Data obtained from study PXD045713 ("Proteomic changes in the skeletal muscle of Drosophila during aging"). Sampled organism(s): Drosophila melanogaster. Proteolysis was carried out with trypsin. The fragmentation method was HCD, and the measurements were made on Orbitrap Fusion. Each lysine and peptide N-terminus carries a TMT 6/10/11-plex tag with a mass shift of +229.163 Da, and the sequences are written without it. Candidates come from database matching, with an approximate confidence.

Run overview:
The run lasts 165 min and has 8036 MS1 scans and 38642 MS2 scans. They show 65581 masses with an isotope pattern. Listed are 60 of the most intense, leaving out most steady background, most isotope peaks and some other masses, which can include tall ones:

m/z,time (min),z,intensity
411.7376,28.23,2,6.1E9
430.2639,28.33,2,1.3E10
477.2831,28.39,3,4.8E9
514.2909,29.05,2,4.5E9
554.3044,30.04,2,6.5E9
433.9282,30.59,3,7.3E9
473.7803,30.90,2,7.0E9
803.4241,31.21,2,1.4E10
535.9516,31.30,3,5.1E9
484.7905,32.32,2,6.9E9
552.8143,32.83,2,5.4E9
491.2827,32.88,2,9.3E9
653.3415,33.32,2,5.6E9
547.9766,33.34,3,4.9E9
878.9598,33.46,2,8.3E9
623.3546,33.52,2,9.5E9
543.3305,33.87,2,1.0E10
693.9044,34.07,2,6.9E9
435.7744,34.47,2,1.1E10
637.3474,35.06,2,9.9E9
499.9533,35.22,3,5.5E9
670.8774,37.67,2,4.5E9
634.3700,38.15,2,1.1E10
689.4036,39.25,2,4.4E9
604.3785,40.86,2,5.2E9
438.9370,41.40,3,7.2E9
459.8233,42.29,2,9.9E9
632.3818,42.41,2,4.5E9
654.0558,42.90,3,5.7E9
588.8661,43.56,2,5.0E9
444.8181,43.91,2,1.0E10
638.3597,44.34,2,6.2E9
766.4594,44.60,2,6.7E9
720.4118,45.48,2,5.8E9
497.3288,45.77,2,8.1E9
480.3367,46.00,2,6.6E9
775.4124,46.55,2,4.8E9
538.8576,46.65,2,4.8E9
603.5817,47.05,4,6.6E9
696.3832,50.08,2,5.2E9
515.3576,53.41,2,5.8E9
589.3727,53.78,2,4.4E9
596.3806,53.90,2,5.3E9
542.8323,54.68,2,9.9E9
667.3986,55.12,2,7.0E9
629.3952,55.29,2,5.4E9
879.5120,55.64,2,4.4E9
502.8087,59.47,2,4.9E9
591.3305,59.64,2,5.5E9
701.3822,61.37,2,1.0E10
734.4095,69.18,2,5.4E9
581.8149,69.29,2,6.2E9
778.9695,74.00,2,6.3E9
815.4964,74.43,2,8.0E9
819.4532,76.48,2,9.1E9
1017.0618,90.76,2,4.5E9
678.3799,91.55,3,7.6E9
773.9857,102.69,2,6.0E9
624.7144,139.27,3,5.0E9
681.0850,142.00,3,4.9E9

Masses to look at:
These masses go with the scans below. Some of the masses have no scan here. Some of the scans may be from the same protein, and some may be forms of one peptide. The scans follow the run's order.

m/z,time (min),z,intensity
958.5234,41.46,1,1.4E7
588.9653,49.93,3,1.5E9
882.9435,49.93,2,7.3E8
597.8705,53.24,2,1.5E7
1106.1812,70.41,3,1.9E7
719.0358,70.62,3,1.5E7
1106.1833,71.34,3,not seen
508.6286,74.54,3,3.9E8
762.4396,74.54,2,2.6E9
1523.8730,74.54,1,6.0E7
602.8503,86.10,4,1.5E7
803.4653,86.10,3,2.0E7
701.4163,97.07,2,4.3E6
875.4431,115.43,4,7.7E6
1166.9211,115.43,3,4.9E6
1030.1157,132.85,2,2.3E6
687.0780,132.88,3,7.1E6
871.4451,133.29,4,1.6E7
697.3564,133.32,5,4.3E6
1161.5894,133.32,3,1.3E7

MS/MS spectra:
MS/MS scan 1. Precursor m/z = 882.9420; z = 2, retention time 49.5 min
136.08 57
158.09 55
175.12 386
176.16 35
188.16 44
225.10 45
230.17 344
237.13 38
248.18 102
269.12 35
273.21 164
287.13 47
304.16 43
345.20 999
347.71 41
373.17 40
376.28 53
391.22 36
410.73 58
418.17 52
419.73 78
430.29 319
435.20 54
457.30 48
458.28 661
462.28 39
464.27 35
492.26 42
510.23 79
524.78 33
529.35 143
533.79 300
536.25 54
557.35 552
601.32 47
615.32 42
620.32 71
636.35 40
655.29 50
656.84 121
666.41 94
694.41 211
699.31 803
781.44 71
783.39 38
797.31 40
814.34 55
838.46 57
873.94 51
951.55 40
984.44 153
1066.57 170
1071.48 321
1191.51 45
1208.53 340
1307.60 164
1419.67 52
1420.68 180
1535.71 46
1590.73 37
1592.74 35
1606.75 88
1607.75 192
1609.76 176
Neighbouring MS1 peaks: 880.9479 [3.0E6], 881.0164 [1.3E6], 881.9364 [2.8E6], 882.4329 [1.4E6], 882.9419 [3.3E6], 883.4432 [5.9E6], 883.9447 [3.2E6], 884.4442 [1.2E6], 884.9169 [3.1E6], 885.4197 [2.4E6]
Ions assigned: 175.12 -> y1 | 304.16 -> y2 | 435.20 -> y3 | 536.25 -> y4 | 699.31 -> y5 | 814.34 -> y6 | 984.44 -> y8 | 1071.48 -> y9 | 1208.53 -> y10 | 1307.60 -> y11 | 1420.68 -> y12 | 345.20 -> b1 | 458.28 -> b2 | 557.35 -> b3 | 694.41 -> b4 | 781.44 -> b5 | 838.46 -> b6 | 419.73 -> b6++ | 951.55 -> b7 | 1066.57 -> b8 | 533.79 -> b8++ | 615.32 -> b9++ | 158.09 -> y1-NH3 | 287.13 -> y2-NH3 | 418.17 -> y3-NH3 | 797.31 -> y6-NH3 | 1191.51 -> y10-NH3 | 410.73 -> b6-H2O++ | 524.78 -> b8-H2O++ | 656.84 -> b10-H2O++ | 430.29 -> a2 | 529.35 -> a3 | 666.41 -> a4 | 873.94 -> parent-H2O++ | 225.10 -> internal HS | 237.13 -> internal VH | 373.17 -> internal SGLD | 136.08 -> immonium Y | 230.17 -> cleaved tag
Sequence: DIVHSGLDYTMER
Probability: 0.99
Runners-up: none found

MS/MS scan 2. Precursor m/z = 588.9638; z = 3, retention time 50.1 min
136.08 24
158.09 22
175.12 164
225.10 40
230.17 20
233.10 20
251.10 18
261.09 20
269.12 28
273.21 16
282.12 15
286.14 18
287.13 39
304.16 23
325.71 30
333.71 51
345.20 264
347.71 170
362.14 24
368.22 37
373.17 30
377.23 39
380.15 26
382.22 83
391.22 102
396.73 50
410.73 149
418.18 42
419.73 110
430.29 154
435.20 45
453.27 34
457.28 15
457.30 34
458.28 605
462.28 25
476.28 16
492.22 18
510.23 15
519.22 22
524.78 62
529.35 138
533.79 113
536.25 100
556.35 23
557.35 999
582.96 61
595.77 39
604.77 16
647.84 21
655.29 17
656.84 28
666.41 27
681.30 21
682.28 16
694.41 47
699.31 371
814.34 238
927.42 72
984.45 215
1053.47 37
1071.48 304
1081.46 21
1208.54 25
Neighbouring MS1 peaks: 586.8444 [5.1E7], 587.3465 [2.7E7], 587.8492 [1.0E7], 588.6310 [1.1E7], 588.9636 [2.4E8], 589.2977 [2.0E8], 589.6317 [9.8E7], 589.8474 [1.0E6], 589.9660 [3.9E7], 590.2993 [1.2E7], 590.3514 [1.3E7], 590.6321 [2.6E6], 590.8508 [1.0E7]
Same neutral mass as scan 1, in a different charge state. Recurring here: scan 1's y2, y3, y4, y5, y6, y8, y9 and y10.
Ions assigned: 175.12 -> y1 | 304.16 -> y2 | 435.20 -> y3 | 536.25 -> y4 | 699.31 -> y5 | 814.34 -> y6 | 927.42 -> y7 | 984.45 -> y8 | 1071.48 -> y9 | 1208.54 -> y10 | 604.77 -> y10++ | 345.20 -> b1 | 458.28 -> b2 | 557.35 -> b3 | 694.41 -> b4 | 347.71 -> b4++ | 391.22 -> b5++ | 419.73 -> b6++ | 476.28 -> b7++ | 533.79 -> b8++ | 158.09 -> y1-NH3 | 287.13 -> y2-NH3 | 418.18 -> y3-NH3 | 519.22 -> y4-NH3 | 681.30 -> y5-H2O | 682.28 -> y5-NH3 | 1053.47 -> y9-H2O | 595.77 -> y10-H2O++ | 382.22 -> b5-H2O++ | 410.73 -> b6-H2O++ | 524.78 -> b8-H2O++ | 656.84 -> b10-H2O++ | 430.29 -> a2 | 529.35 -> a3 | 666.41 -> a4 | 582.96 -> parent-H2O+++ | 225.10 -> internal HS | 233.10 -> internal TM | 261.09 -> internal ME | 282.12 -> internal HSG | 286.14 -> internal GLD | 362.14 -> internal TME | 373.17 -> internal SGLD | 380.15 -> internal DYT | 136.08 -> immonium Y | 230.17 -> cleaved tag
Sequence: DIVHSGLDYTMER
Probability: 0.99
Runners-up: none found

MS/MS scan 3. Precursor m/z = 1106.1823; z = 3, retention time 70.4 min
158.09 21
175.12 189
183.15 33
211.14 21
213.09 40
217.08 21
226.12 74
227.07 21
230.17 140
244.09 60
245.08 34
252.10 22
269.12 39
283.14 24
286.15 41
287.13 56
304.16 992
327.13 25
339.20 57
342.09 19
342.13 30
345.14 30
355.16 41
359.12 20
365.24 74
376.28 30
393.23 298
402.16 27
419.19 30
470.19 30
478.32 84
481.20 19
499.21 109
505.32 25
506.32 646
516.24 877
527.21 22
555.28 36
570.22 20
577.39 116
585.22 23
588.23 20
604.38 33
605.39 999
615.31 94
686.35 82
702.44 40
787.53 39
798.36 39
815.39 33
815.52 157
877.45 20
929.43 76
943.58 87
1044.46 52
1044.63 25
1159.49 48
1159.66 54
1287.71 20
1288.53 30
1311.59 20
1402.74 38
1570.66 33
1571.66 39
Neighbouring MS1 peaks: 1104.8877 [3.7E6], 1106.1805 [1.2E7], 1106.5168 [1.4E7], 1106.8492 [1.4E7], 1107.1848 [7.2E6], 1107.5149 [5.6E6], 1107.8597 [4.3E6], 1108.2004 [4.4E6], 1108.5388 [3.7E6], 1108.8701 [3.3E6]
Ions assigned: 175.12 -> y1 | 304.16 -> y2 | 419.19 -> y3 | 516.24 -> y4 | 615.31 -> y5 | 686.35 -> y6 | 815.39 -> y7 | 929.43 -> y8 | 1044.46 -> y9 | 1159.49 -> y10 | 1288.53 -> y11 | 1570.66 -> y14 | 393.23 -> b1 | 506.32 -> b2 | 605.39 -> b3 | 702.44 -> b4 | 815.52 -> b5 | 943.58 -> b6 | 1044.63 -> b7 | 1159.66 -> b8 | 1287.71 -> b9 | 1402.74 -> b10 | 158.09 -> y1-NH3 | 286.15 -> y2-H2O | 287.13 -> y2-NH3 | 402.16 -> y3-NH3 | 499.21 -> y4-NH3 | 798.36 -> y7-NH3 | 365.24 -> a1 | 478.32 -> a2 | 577.39 -> a3 | 787.53 -> a5 | 183.15 -> internal PI-CO | 211.14 -> internal PI | 213.09 -> internal PD | 217.08 -> internal TD | 226.12 -> internal PQ | 227.07 -> internal ED-H2O | 244.09 -> internal DQ | 245.08 -> internal ED | 283.14 -> internal GPQ | 327.13 -> internal QTD-H2O | 339.20 -> internal PIQ | 342.13 -> internal PDE | 345.14 -> internal QTD | 355.16 -> internal PQE | 359.12 -> internal DQD | 470.19 -> internal PQED | 555.28 -> internal PIQTD | 585.22 -> internal PQEDD | 230.17 -> cleaved tag | 1571.66 -> y14 13C
Sequence: YLVPIQTDQDQTDGPQEDDNEAVPDER
Probability: 0.99
Runners-up: none found

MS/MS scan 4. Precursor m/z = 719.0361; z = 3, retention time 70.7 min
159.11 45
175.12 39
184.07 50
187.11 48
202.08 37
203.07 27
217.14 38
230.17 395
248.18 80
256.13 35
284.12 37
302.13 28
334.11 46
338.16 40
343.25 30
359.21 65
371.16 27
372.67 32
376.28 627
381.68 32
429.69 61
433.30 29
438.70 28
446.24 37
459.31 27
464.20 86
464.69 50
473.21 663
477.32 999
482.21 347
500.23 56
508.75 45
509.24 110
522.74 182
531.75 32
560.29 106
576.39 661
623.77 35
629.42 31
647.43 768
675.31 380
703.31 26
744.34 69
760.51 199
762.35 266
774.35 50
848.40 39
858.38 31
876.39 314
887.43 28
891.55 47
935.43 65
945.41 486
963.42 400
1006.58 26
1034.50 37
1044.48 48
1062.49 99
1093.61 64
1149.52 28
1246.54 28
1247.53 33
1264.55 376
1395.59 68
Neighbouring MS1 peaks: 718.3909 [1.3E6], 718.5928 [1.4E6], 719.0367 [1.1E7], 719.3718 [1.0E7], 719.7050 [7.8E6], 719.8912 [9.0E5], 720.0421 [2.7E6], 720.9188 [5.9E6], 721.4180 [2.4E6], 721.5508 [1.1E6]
Ions assigned: 376.28 -> y1 | 477.32 -> y2 | 576.39 -> y3 | 647.43 -> y4 | 760.51 -> y5 | 891.55 -> y6 | 1006.58 -> y7 | 1093.61 -> y8 | 359.21 -> b1 | 446.24 -> b2 | 560.29 -> b3 | 675.31 -> b4 | 762.35 -> b5 | 876.39 -> b6 | 963.42 -> b7 | 1062.49 -> b8 | 1149.52 -> b9 | 1264.55 -> b10 | 1395.59 -> b11 | 459.31 -> y2-H2O | 629.42 -> y4-H2O | 744.34 -> b5-H2O | 858.38 -> b6-H2O | 945.41 -> b7-H2O | 1044.48 -> b8-H2O | 1246.54 -> b10-H2O | 1247.53 -> b10-NH3 | 848.40 -> a6 | 935.43 -> a7 | 1034.50 -> a8 | 159.11 -> internal SV-CO | 184.07 -> internal SN-H2O | 187.11 -> internal SV | 202.08 -> internal SN | 203.07 -> internal DS | 284.12 -> internal VSD-H2O | 302.13 -> internal VSD | 334.11 -> internal SDM | 230.17 -> cleaved tag
Sequence: ESNDSNSVSDMLAVTK
Probability: 0.99
Runners-up: none found

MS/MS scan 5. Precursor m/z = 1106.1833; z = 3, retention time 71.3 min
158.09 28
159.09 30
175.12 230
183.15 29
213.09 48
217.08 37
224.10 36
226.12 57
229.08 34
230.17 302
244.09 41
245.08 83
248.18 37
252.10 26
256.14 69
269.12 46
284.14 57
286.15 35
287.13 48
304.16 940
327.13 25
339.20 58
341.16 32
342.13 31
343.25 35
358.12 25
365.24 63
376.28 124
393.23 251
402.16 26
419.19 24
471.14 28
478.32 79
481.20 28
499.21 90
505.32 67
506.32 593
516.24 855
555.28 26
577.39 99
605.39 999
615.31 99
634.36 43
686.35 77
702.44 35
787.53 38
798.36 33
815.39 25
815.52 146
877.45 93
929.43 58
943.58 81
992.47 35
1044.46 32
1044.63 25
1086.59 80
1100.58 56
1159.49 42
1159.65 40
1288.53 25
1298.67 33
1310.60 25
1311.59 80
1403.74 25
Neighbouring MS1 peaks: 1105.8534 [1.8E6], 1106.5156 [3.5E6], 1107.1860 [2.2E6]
Same precursor as scan 3. Shared peaks include that scan's y4, y5, y6, y7, y8, y9, y10 and y11.
Ions assigned: 175.12 -> y1 | 304.16 -> y2 | 419.19 -> y3 | 516.24 -> y4 | 615.31 -> y5 | 686.35 -> y6 | 815.39 -> y7 | 929.43 -> y8 | 1044.46 -> y9 | 1159.49 -> y10 | 1288.53 -> y11 | 393.23 -> b1 | 506.32 -> b2 | 605.39 -> b3 | 702.44 -> b4 | 815.52 -> b5 | 943.58 -> b6 | 1044.63 -> b7 | 1159.65 -> b8 | 158.09 -> y1-NH3 | 286.15 -> y2-H2O | 287.13 -> y2-NH3 | 402.16 -> y3-NH3 | 499.21 -> y4-NH3 | 798.36 -> y7-NH3 | 365.24 -> a1 | 478.32 -> a2 | 577.39 -> a3 | 787.53 -> a5 | 213.09 -> internal PD | 217.08 -> internal TD | 226.12 -> internal PQ | 244.09 -> internal DQ | 245.08 -> internal ED | 339.20 -> internal PIQ | 342.13 -> internal PDE | 555.28 -> internal PIQTD | 230.17 -> cleaved tag
Sequence: YLVPIQTDQDQTDGPQEDDNEAVPDER
Probability: 0.99
Runners-up: none found

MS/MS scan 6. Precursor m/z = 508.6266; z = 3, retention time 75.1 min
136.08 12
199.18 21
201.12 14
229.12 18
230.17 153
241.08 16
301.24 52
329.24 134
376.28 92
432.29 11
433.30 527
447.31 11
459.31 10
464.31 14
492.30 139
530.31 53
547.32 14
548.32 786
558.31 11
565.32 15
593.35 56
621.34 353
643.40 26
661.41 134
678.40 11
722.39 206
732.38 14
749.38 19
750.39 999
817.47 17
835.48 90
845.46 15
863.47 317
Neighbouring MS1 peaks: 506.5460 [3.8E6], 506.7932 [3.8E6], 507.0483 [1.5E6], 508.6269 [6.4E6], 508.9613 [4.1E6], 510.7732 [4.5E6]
Ions assigned: 376.28 -> y1 | 548.32 -> y3 | 661.41 -> y4 | 492.30 -> b2 | 621.34 -> b3 | 750.39 -> b4 | 863.47 -> b5 | 530.31 -> y3-H2O | 643.40 -> y4-H2O | 732.38 -> b4-H2O | 845.46 -> b5-H2O | 464.31 -> a2 | 593.35 -> a3 | 722.39 -> a4 | 835.48 -> a5 | 201.12 -> internal VE-CO | 229.12 -> internal VE | 136.08 -> immonium Y | 230.17 -> cleaved tag
Sequence: YVEELLGDK
Probability: 0.90
Runners-up: YVEELLDGK, probability 0.05

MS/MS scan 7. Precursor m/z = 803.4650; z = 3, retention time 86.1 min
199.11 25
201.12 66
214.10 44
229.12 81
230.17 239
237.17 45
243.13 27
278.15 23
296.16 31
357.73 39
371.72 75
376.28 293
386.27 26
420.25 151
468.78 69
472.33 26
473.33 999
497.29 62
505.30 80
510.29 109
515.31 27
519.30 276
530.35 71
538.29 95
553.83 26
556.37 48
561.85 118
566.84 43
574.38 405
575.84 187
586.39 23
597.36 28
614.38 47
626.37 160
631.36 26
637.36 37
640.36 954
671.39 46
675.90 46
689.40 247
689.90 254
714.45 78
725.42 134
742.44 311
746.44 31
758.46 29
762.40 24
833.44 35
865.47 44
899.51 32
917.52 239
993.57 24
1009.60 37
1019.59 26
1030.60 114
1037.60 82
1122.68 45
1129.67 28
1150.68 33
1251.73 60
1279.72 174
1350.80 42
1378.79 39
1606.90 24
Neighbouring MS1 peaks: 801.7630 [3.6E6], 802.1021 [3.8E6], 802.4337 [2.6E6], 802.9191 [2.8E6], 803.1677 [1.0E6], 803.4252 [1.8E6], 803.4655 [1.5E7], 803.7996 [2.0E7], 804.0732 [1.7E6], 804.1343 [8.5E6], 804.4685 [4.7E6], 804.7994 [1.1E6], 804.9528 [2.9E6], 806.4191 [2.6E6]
Ions assigned: 376.28 -> y1 | 473.33 -> y2 | 237.17 -> y2++ | 574.38 -> y3 | 689.40 -> y4 | 917.52 -> y6 | 1030.60 -> y7 | 1129.67 -> y8 | 386.27 -> b1 | 515.31 -> b2 | 614.38 -> b3 | 742.44 -> b4 | 371.72 -> b4++ | 420.25 -> b5++ | 468.78 -> b6++ | 1037.60 -> b7 | 519.30 -> b7++ | 1150.68 -> b8 | 575.84 -> b8++ | 1279.72 -> b9 | 640.36 -> b9++ | 1378.79 -> b10 | 689.90 -> b10++ | 746.44 -> b11++ | 1606.90 -> b12 | 556.37 -> y3-H2O | 671.39 -> y4-H2O | 899.51 -> y6-H2O | 597.36 -> b3-NH3 | 725.42 -> b4-NH3 | 1019.59 -> b7-H2O | 510.29 -> b7-H2O++ | 566.84 -> b8-H2O++ | 631.36 -> b9-H2O++ | 586.39 -> a3 | 714.45 -> a4 | 1009.60 -> a7 | 1122.68 -> a8 | 1251.73 -> a9 | 1350.80 -> a10 | 199.11 -> internal PT | 201.12 -> internal EV-CO | 229.12 -> internal EV | 243.13 -> internal IE | 278.15 -> internal PPT-H2O | 296.16 -> internal PPT | 538.29 -> internal PPTIE | 637.36 -> internal PPTIEV | 230.17 -> cleaved tag
Sequence: REVQPPTIEVIDLDTPK
Probability: 0.99
Runners-up: none found

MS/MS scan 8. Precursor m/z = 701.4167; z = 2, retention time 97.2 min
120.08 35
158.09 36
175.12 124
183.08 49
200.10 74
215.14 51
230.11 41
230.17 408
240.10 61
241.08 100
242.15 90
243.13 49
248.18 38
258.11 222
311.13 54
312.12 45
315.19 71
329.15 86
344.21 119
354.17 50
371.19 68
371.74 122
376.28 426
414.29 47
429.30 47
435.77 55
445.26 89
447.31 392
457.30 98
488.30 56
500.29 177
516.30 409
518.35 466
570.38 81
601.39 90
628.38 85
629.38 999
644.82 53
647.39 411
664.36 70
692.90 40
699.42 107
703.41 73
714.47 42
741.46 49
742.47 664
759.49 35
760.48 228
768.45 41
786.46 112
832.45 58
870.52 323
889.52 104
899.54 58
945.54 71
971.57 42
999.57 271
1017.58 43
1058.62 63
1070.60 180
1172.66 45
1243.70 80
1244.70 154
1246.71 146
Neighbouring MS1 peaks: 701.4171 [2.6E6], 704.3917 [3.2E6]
Ions assigned: 175.12 -> y1 | 703.41 -> y6 | 832.45 -> y7 | 945.54 -> y8 | 1058.62 -> y9 | 344.21 -> b1 | 457.30 -> b2 | 570.38 -> b3 | 699.42 -> b4 | 786.46 -> b5 | 899.54 -> b6 | 158.09 -> y1-NH3 | 768.45 -> b5-H2O | 429.30 -> a2 | 692.90 -> parent-NH3++ | 230.17 -> cleaved tag
Sequence: NLLESLQSLR
Probability: 0.90
Runners-up: none found

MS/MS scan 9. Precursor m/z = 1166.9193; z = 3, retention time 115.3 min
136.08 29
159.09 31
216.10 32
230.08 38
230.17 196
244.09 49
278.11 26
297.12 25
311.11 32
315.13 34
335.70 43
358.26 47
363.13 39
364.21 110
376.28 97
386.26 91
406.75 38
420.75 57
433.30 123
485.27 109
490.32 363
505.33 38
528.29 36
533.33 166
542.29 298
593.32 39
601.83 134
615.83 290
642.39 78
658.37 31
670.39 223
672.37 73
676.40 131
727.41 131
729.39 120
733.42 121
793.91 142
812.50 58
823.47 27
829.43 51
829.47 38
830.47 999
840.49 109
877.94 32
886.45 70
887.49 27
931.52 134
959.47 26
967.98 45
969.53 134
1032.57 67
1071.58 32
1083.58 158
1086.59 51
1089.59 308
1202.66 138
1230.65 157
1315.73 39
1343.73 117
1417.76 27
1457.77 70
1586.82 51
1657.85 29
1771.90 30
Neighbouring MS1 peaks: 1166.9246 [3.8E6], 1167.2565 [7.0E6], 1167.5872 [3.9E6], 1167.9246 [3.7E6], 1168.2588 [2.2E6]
Ions assigned: 376.28 -> y1 | 433.30 -> y2 | 490.32 -> y3 | 676.40 -> y4 | 733.42 -> y5 | 830.47 -> y6 | 931.52 -> y7 | 1032.57 -> y8 | 1089.59 -> y9 | 1417.76 -> y12 | 386.26 -> b2 | 533.33 -> b3 | 670.39 -> b4 | 335.70 -> b4++ | 727.41 -> b5 | 364.21 -> b5++ | 840.49 -> b6 | 420.75 -> b6++ | 969.53 -> b7 | 485.27 -> b7++ | 1083.58 -> b8 | 542.29 -> b8++ | 1230.65 -> b9 | 615.83 -> b9++ | 1343.73 -> b10 | 672.37 -> b10++ | 1457.77 -> b11 | 729.39 -> b11++ | 1586.82 -> b12 | 793.91 -> b12++ | 1657.85 -> b13 | 829.43 -> b13++ | 1771.90 -> b14 | 886.45 -> b14++ | 967.98 -> b15++ | 1071.58 -> y9-H2O | 877.94 -> b14-NH3++ | 959.47 -> b15-NH3++ | 358.26 -> a2 | 505.33 -> a3 | 642.39 -> a4 | 812.50 -> a6 | 1315.73 -> a10 | 216.10 -> internal SQ | 244.09 -> internal EN | 278.11 -> internal NY | 297.12 -> internal NEA-H2O | 311.11 -> internal YM[+15.9949] | 315.13 -> internal NEA | 363.13 -> internal M[+15.9949]SQ | 136.08 -> immonium Y | 159.09 -> immonium W | 230.17 -> cleaved tag
Sequence: GVFHGLENFINEANYM[+15.9949]SQIGTTPGWGGK
Probability: 0.99
Runners-up: none found

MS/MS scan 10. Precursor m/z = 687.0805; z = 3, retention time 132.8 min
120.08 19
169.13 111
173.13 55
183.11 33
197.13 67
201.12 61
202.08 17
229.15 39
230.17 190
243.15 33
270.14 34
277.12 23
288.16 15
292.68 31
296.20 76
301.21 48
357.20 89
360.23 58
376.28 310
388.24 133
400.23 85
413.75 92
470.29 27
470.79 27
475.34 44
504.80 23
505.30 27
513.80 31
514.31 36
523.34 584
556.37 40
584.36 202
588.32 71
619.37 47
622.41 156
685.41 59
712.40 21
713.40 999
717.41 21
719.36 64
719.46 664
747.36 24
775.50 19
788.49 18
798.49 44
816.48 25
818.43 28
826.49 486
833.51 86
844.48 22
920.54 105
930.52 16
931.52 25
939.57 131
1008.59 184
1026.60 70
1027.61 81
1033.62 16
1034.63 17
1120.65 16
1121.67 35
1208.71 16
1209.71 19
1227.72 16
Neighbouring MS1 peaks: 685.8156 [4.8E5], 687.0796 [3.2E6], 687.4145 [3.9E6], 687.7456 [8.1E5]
Ions assigned: 376.28 -> y1 | 523.34 -> y2 | 622.41 -> y3 | 719.46 -> y4 | 360.23 -> y4++ | 833.51 -> y5 | 920.54 -> y6 | 1033.62 -> y7 | 1120.65 -> y8 | 301.21 -> b1 | 388.24 -> b2 | 584.36 -> b4 | 713.40 -> b5 | 826.49 -> b6 | 939.57 -> b7 | 1026.60 -> b8 | 816.48 -> y5-NH3 | 1008.59 -> b8-H2O | 1121.67 -> b9-H2O | 1208.71 -> b10-H2O | 556.37 -> a4 | 685.41 -> a5 | 798.49 -> a6 | 169.13 -> internal PV-CO | 173.13 -> internal LS-CO | 183.11 -> internal LS-H2O | 197.13 -> internal PV | 201.12 -> internal LS | 202.08 -> internal SN | 270.14 -> internal SLS-H2O | 288.16 -> internal SLS | 120.08 -> immonium F | 230.17 -> cleaved tag | 1027.61 -> b8 13C | 1034.63 -> y7 13C | 1209.71 -> b10-H2O 13C
Sequence: ASPVELLSLSNPVFK
Probability: 0.99
Runners-up: none found

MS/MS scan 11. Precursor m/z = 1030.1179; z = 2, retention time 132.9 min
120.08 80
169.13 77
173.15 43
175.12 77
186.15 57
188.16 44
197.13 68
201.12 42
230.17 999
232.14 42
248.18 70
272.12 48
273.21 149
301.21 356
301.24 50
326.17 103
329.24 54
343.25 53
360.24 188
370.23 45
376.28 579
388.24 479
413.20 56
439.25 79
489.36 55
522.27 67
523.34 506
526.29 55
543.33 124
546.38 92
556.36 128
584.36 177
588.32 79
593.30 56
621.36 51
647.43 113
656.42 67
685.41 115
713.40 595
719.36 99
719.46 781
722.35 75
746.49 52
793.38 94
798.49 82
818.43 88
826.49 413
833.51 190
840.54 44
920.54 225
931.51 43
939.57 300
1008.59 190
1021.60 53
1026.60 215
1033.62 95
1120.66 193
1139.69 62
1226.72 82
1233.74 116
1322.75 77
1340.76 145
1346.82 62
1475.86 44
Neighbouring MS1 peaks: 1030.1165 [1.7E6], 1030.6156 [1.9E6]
The same neutral mass as scan 10, in a different charge state and at about the same time. Shared peaks include scan 10's b8, y1, y2, y4, y5, y6, y7 and y8.
Ions assigned: 376.28 -> y1 | 523.34 -> y2 | 719.46 -> y4 | 833.51 -> y5 | 920.54 -> y6 | 1033.62 -> y7 | 1120.66 -> y8 | 1233.74 -> y9 | 1346.82 -> y10 | 1475.86 -> y11 | 301.21 -> b1 | 388.24 -> b2 | 584.36 -> b4 | 713.40 -> b5 | 826.49 -> b6 | 939.57 -> b7 | 1026.60 -> b8 | 1139.69 -> b9 | 1226.72 -> b10 | 1340.76 -> b11 | 370.23 -> b2-H2O | 1008.59 -> b8-H2O | 1322.75 -> b11-H2O | 273.21 -> a1 | 360.24 -> a2 | 556.36 -> a4 | 685.41 -> a5 | 798.49 -> a6 | 1021.60 -> parent-NH3++ | 169.13 -> internal PV-CO | 197.13 -> internal PV | 201.12 -> internal LS | 326.17 -> internal PVE | 413.20 -> internal SPVE | 439.25 -> internal PVEL | 120.08 -> immonium F | 230.17 -> cleaved tag
Sequence: ASPVELLSLSNPVFK
Probability: 0.99
Runners-up: none found

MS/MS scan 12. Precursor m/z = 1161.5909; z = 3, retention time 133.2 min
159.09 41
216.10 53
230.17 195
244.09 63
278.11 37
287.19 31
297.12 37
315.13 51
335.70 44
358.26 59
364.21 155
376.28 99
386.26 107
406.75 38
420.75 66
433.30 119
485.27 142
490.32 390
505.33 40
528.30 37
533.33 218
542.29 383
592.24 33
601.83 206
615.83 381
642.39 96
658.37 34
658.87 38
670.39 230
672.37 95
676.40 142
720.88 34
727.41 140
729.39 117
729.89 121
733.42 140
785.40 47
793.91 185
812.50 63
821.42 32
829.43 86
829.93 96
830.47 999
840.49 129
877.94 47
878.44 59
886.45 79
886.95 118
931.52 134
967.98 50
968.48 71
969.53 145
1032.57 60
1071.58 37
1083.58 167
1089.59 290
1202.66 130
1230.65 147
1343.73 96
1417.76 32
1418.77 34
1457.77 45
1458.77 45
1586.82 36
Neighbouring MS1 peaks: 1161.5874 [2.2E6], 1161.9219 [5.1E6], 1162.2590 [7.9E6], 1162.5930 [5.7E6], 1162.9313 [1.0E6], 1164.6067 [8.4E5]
Compared with scan 9, the neutral mass is about 15.99 Da lighter. The peaks in common include scan 9's y3, y4, y5, y6, y7, y8, y9 and y12.
Ions assigned: 376.28 -> y1 | 433.30 -> y2 | 490.32 -> y3 | 676.40 -> y4 | 733.42 -> y5 | 830.47 -> y6 | 931.52 -> y7 | 1032.57 -> y8 | 1089.59 -> y9 | 1202.66 -> y10 | 1417.76 -> y12 | 287.19 -> b1 | 386.26 -> b2 | 533.33 -> b3 | 670.39 -> b4 | 335.70 -> b4++ | 727.41 -> b5 | 364.21 -> b5++ | 840.49 -> b6 | 420.75 -> b6++ | 969.53 -> b7 | 485.27 -> b7++ | 1083.58 -> b8 | 542.29 -> b8++ | 1230.65 -> b9 | 615.83 -> b9++ | 1343.73 -> b10 | 672.37 -> b10++ | 1457.77 -> b11 | 729.39 -> b11++ | 1586.82 -> b12 | 793.91 -> b12++ | 829.43 -> b13++ | 886.45 -> b14++ | 967.98 -> b15++ | 1071.58 -> y9-H2O | 720.88 -> b11-NH3++ | 785.40 -> b12-NH3++ | 877.94 -> b14-NH3++ | 358.26 -> a2 | 505.33 -> a3 | 642.39 -> a4 | 812.50 -> a6 | 216.10 -> internal SQ | 244.09 -> internal EN | 278.11 -> internal NY | 297.12 -> internal NEA-H2O | 315.13 -> internal NEA | 159.09 -> immonium W | 230.17 -> cleaved tag | 729.89 -> b11++ 13C | 829.93 -> b13++ 13C | 878.44 -> b14-NH3++ 13C | 886.95 -> b14++ 13C | 968.48 -> b15++ 13C | 1418.77 -> y12 13C | 1458.77 -> b11 13C
Sequence: GVFHGLENFINEANYMSQIGTTPGWGGK
Probability: 0.99
Runners-up: none found

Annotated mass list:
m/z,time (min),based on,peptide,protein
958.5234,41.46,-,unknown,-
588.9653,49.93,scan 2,DIVHSGLDYTMER,Gdh
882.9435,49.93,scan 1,DIVHSGLDYTMER,Gdh
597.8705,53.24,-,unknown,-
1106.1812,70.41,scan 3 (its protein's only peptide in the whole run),YLVPIQTDQDQTDGPQEDDNEAVPDER,Lsd-1 (rests on one peptide)
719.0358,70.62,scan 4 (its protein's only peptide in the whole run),ESNDSNSVSDMLAVTK,NO66 (rests on one peptide)
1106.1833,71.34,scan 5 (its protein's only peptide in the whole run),YLVPIQTDQDQTDGPQEDDNEAVPDER,Lsd-1 (rests on one peptide)
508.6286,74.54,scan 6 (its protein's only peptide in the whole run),YVEELLGDK,bsf (rests on one peptide)
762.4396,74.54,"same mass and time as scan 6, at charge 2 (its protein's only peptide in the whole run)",YVEELLGDK,bsf (rests on one peptide)
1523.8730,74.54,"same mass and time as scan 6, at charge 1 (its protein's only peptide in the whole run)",YVEELLGDK,bsf (rests on one peptide)
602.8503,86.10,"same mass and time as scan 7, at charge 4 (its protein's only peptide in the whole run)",REVQPPTIEVIDLDTPK,dl (rests on one peptide)
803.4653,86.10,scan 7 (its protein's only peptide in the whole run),REVQPPTIEVIDLDTPK,dl (rests on one peptide)
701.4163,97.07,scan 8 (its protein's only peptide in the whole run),NLLESLQSLR,Asun (rests on one peptide)
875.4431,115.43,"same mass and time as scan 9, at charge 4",GVFHGLENFINEANYM[+15.9949]SQIGTTPGWGGK,Gdh
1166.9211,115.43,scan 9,GVFHGLENFINEANYM[+15.9949]SQIGTTPGWGGK,Gdh
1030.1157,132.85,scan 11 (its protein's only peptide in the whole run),ASPVELLSLSNPVFK,Mgstl-RA (rests on one peptide)
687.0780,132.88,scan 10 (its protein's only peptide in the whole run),ASPVELLSLSNPVFK,Mgstl-RA (rests on one peptide)
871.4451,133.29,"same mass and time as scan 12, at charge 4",GVFHGLENFINEANYMSQIGTTPGWGGK,Gdh
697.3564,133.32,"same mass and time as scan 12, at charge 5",GVFHGLENFINEANYMSQIGTTPGWGGK,Gdh
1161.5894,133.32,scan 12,GVFHGLENFINEANYMSQIGTTPGWGGK,Gdh

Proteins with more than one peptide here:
- Scans 1, 2, 9 and 12: 2 peptides of Glutamate dehydrogenase, mitochondrial (Gdh, P54385). These scans cover residues 266-293 and 509-521 of its 562 residues.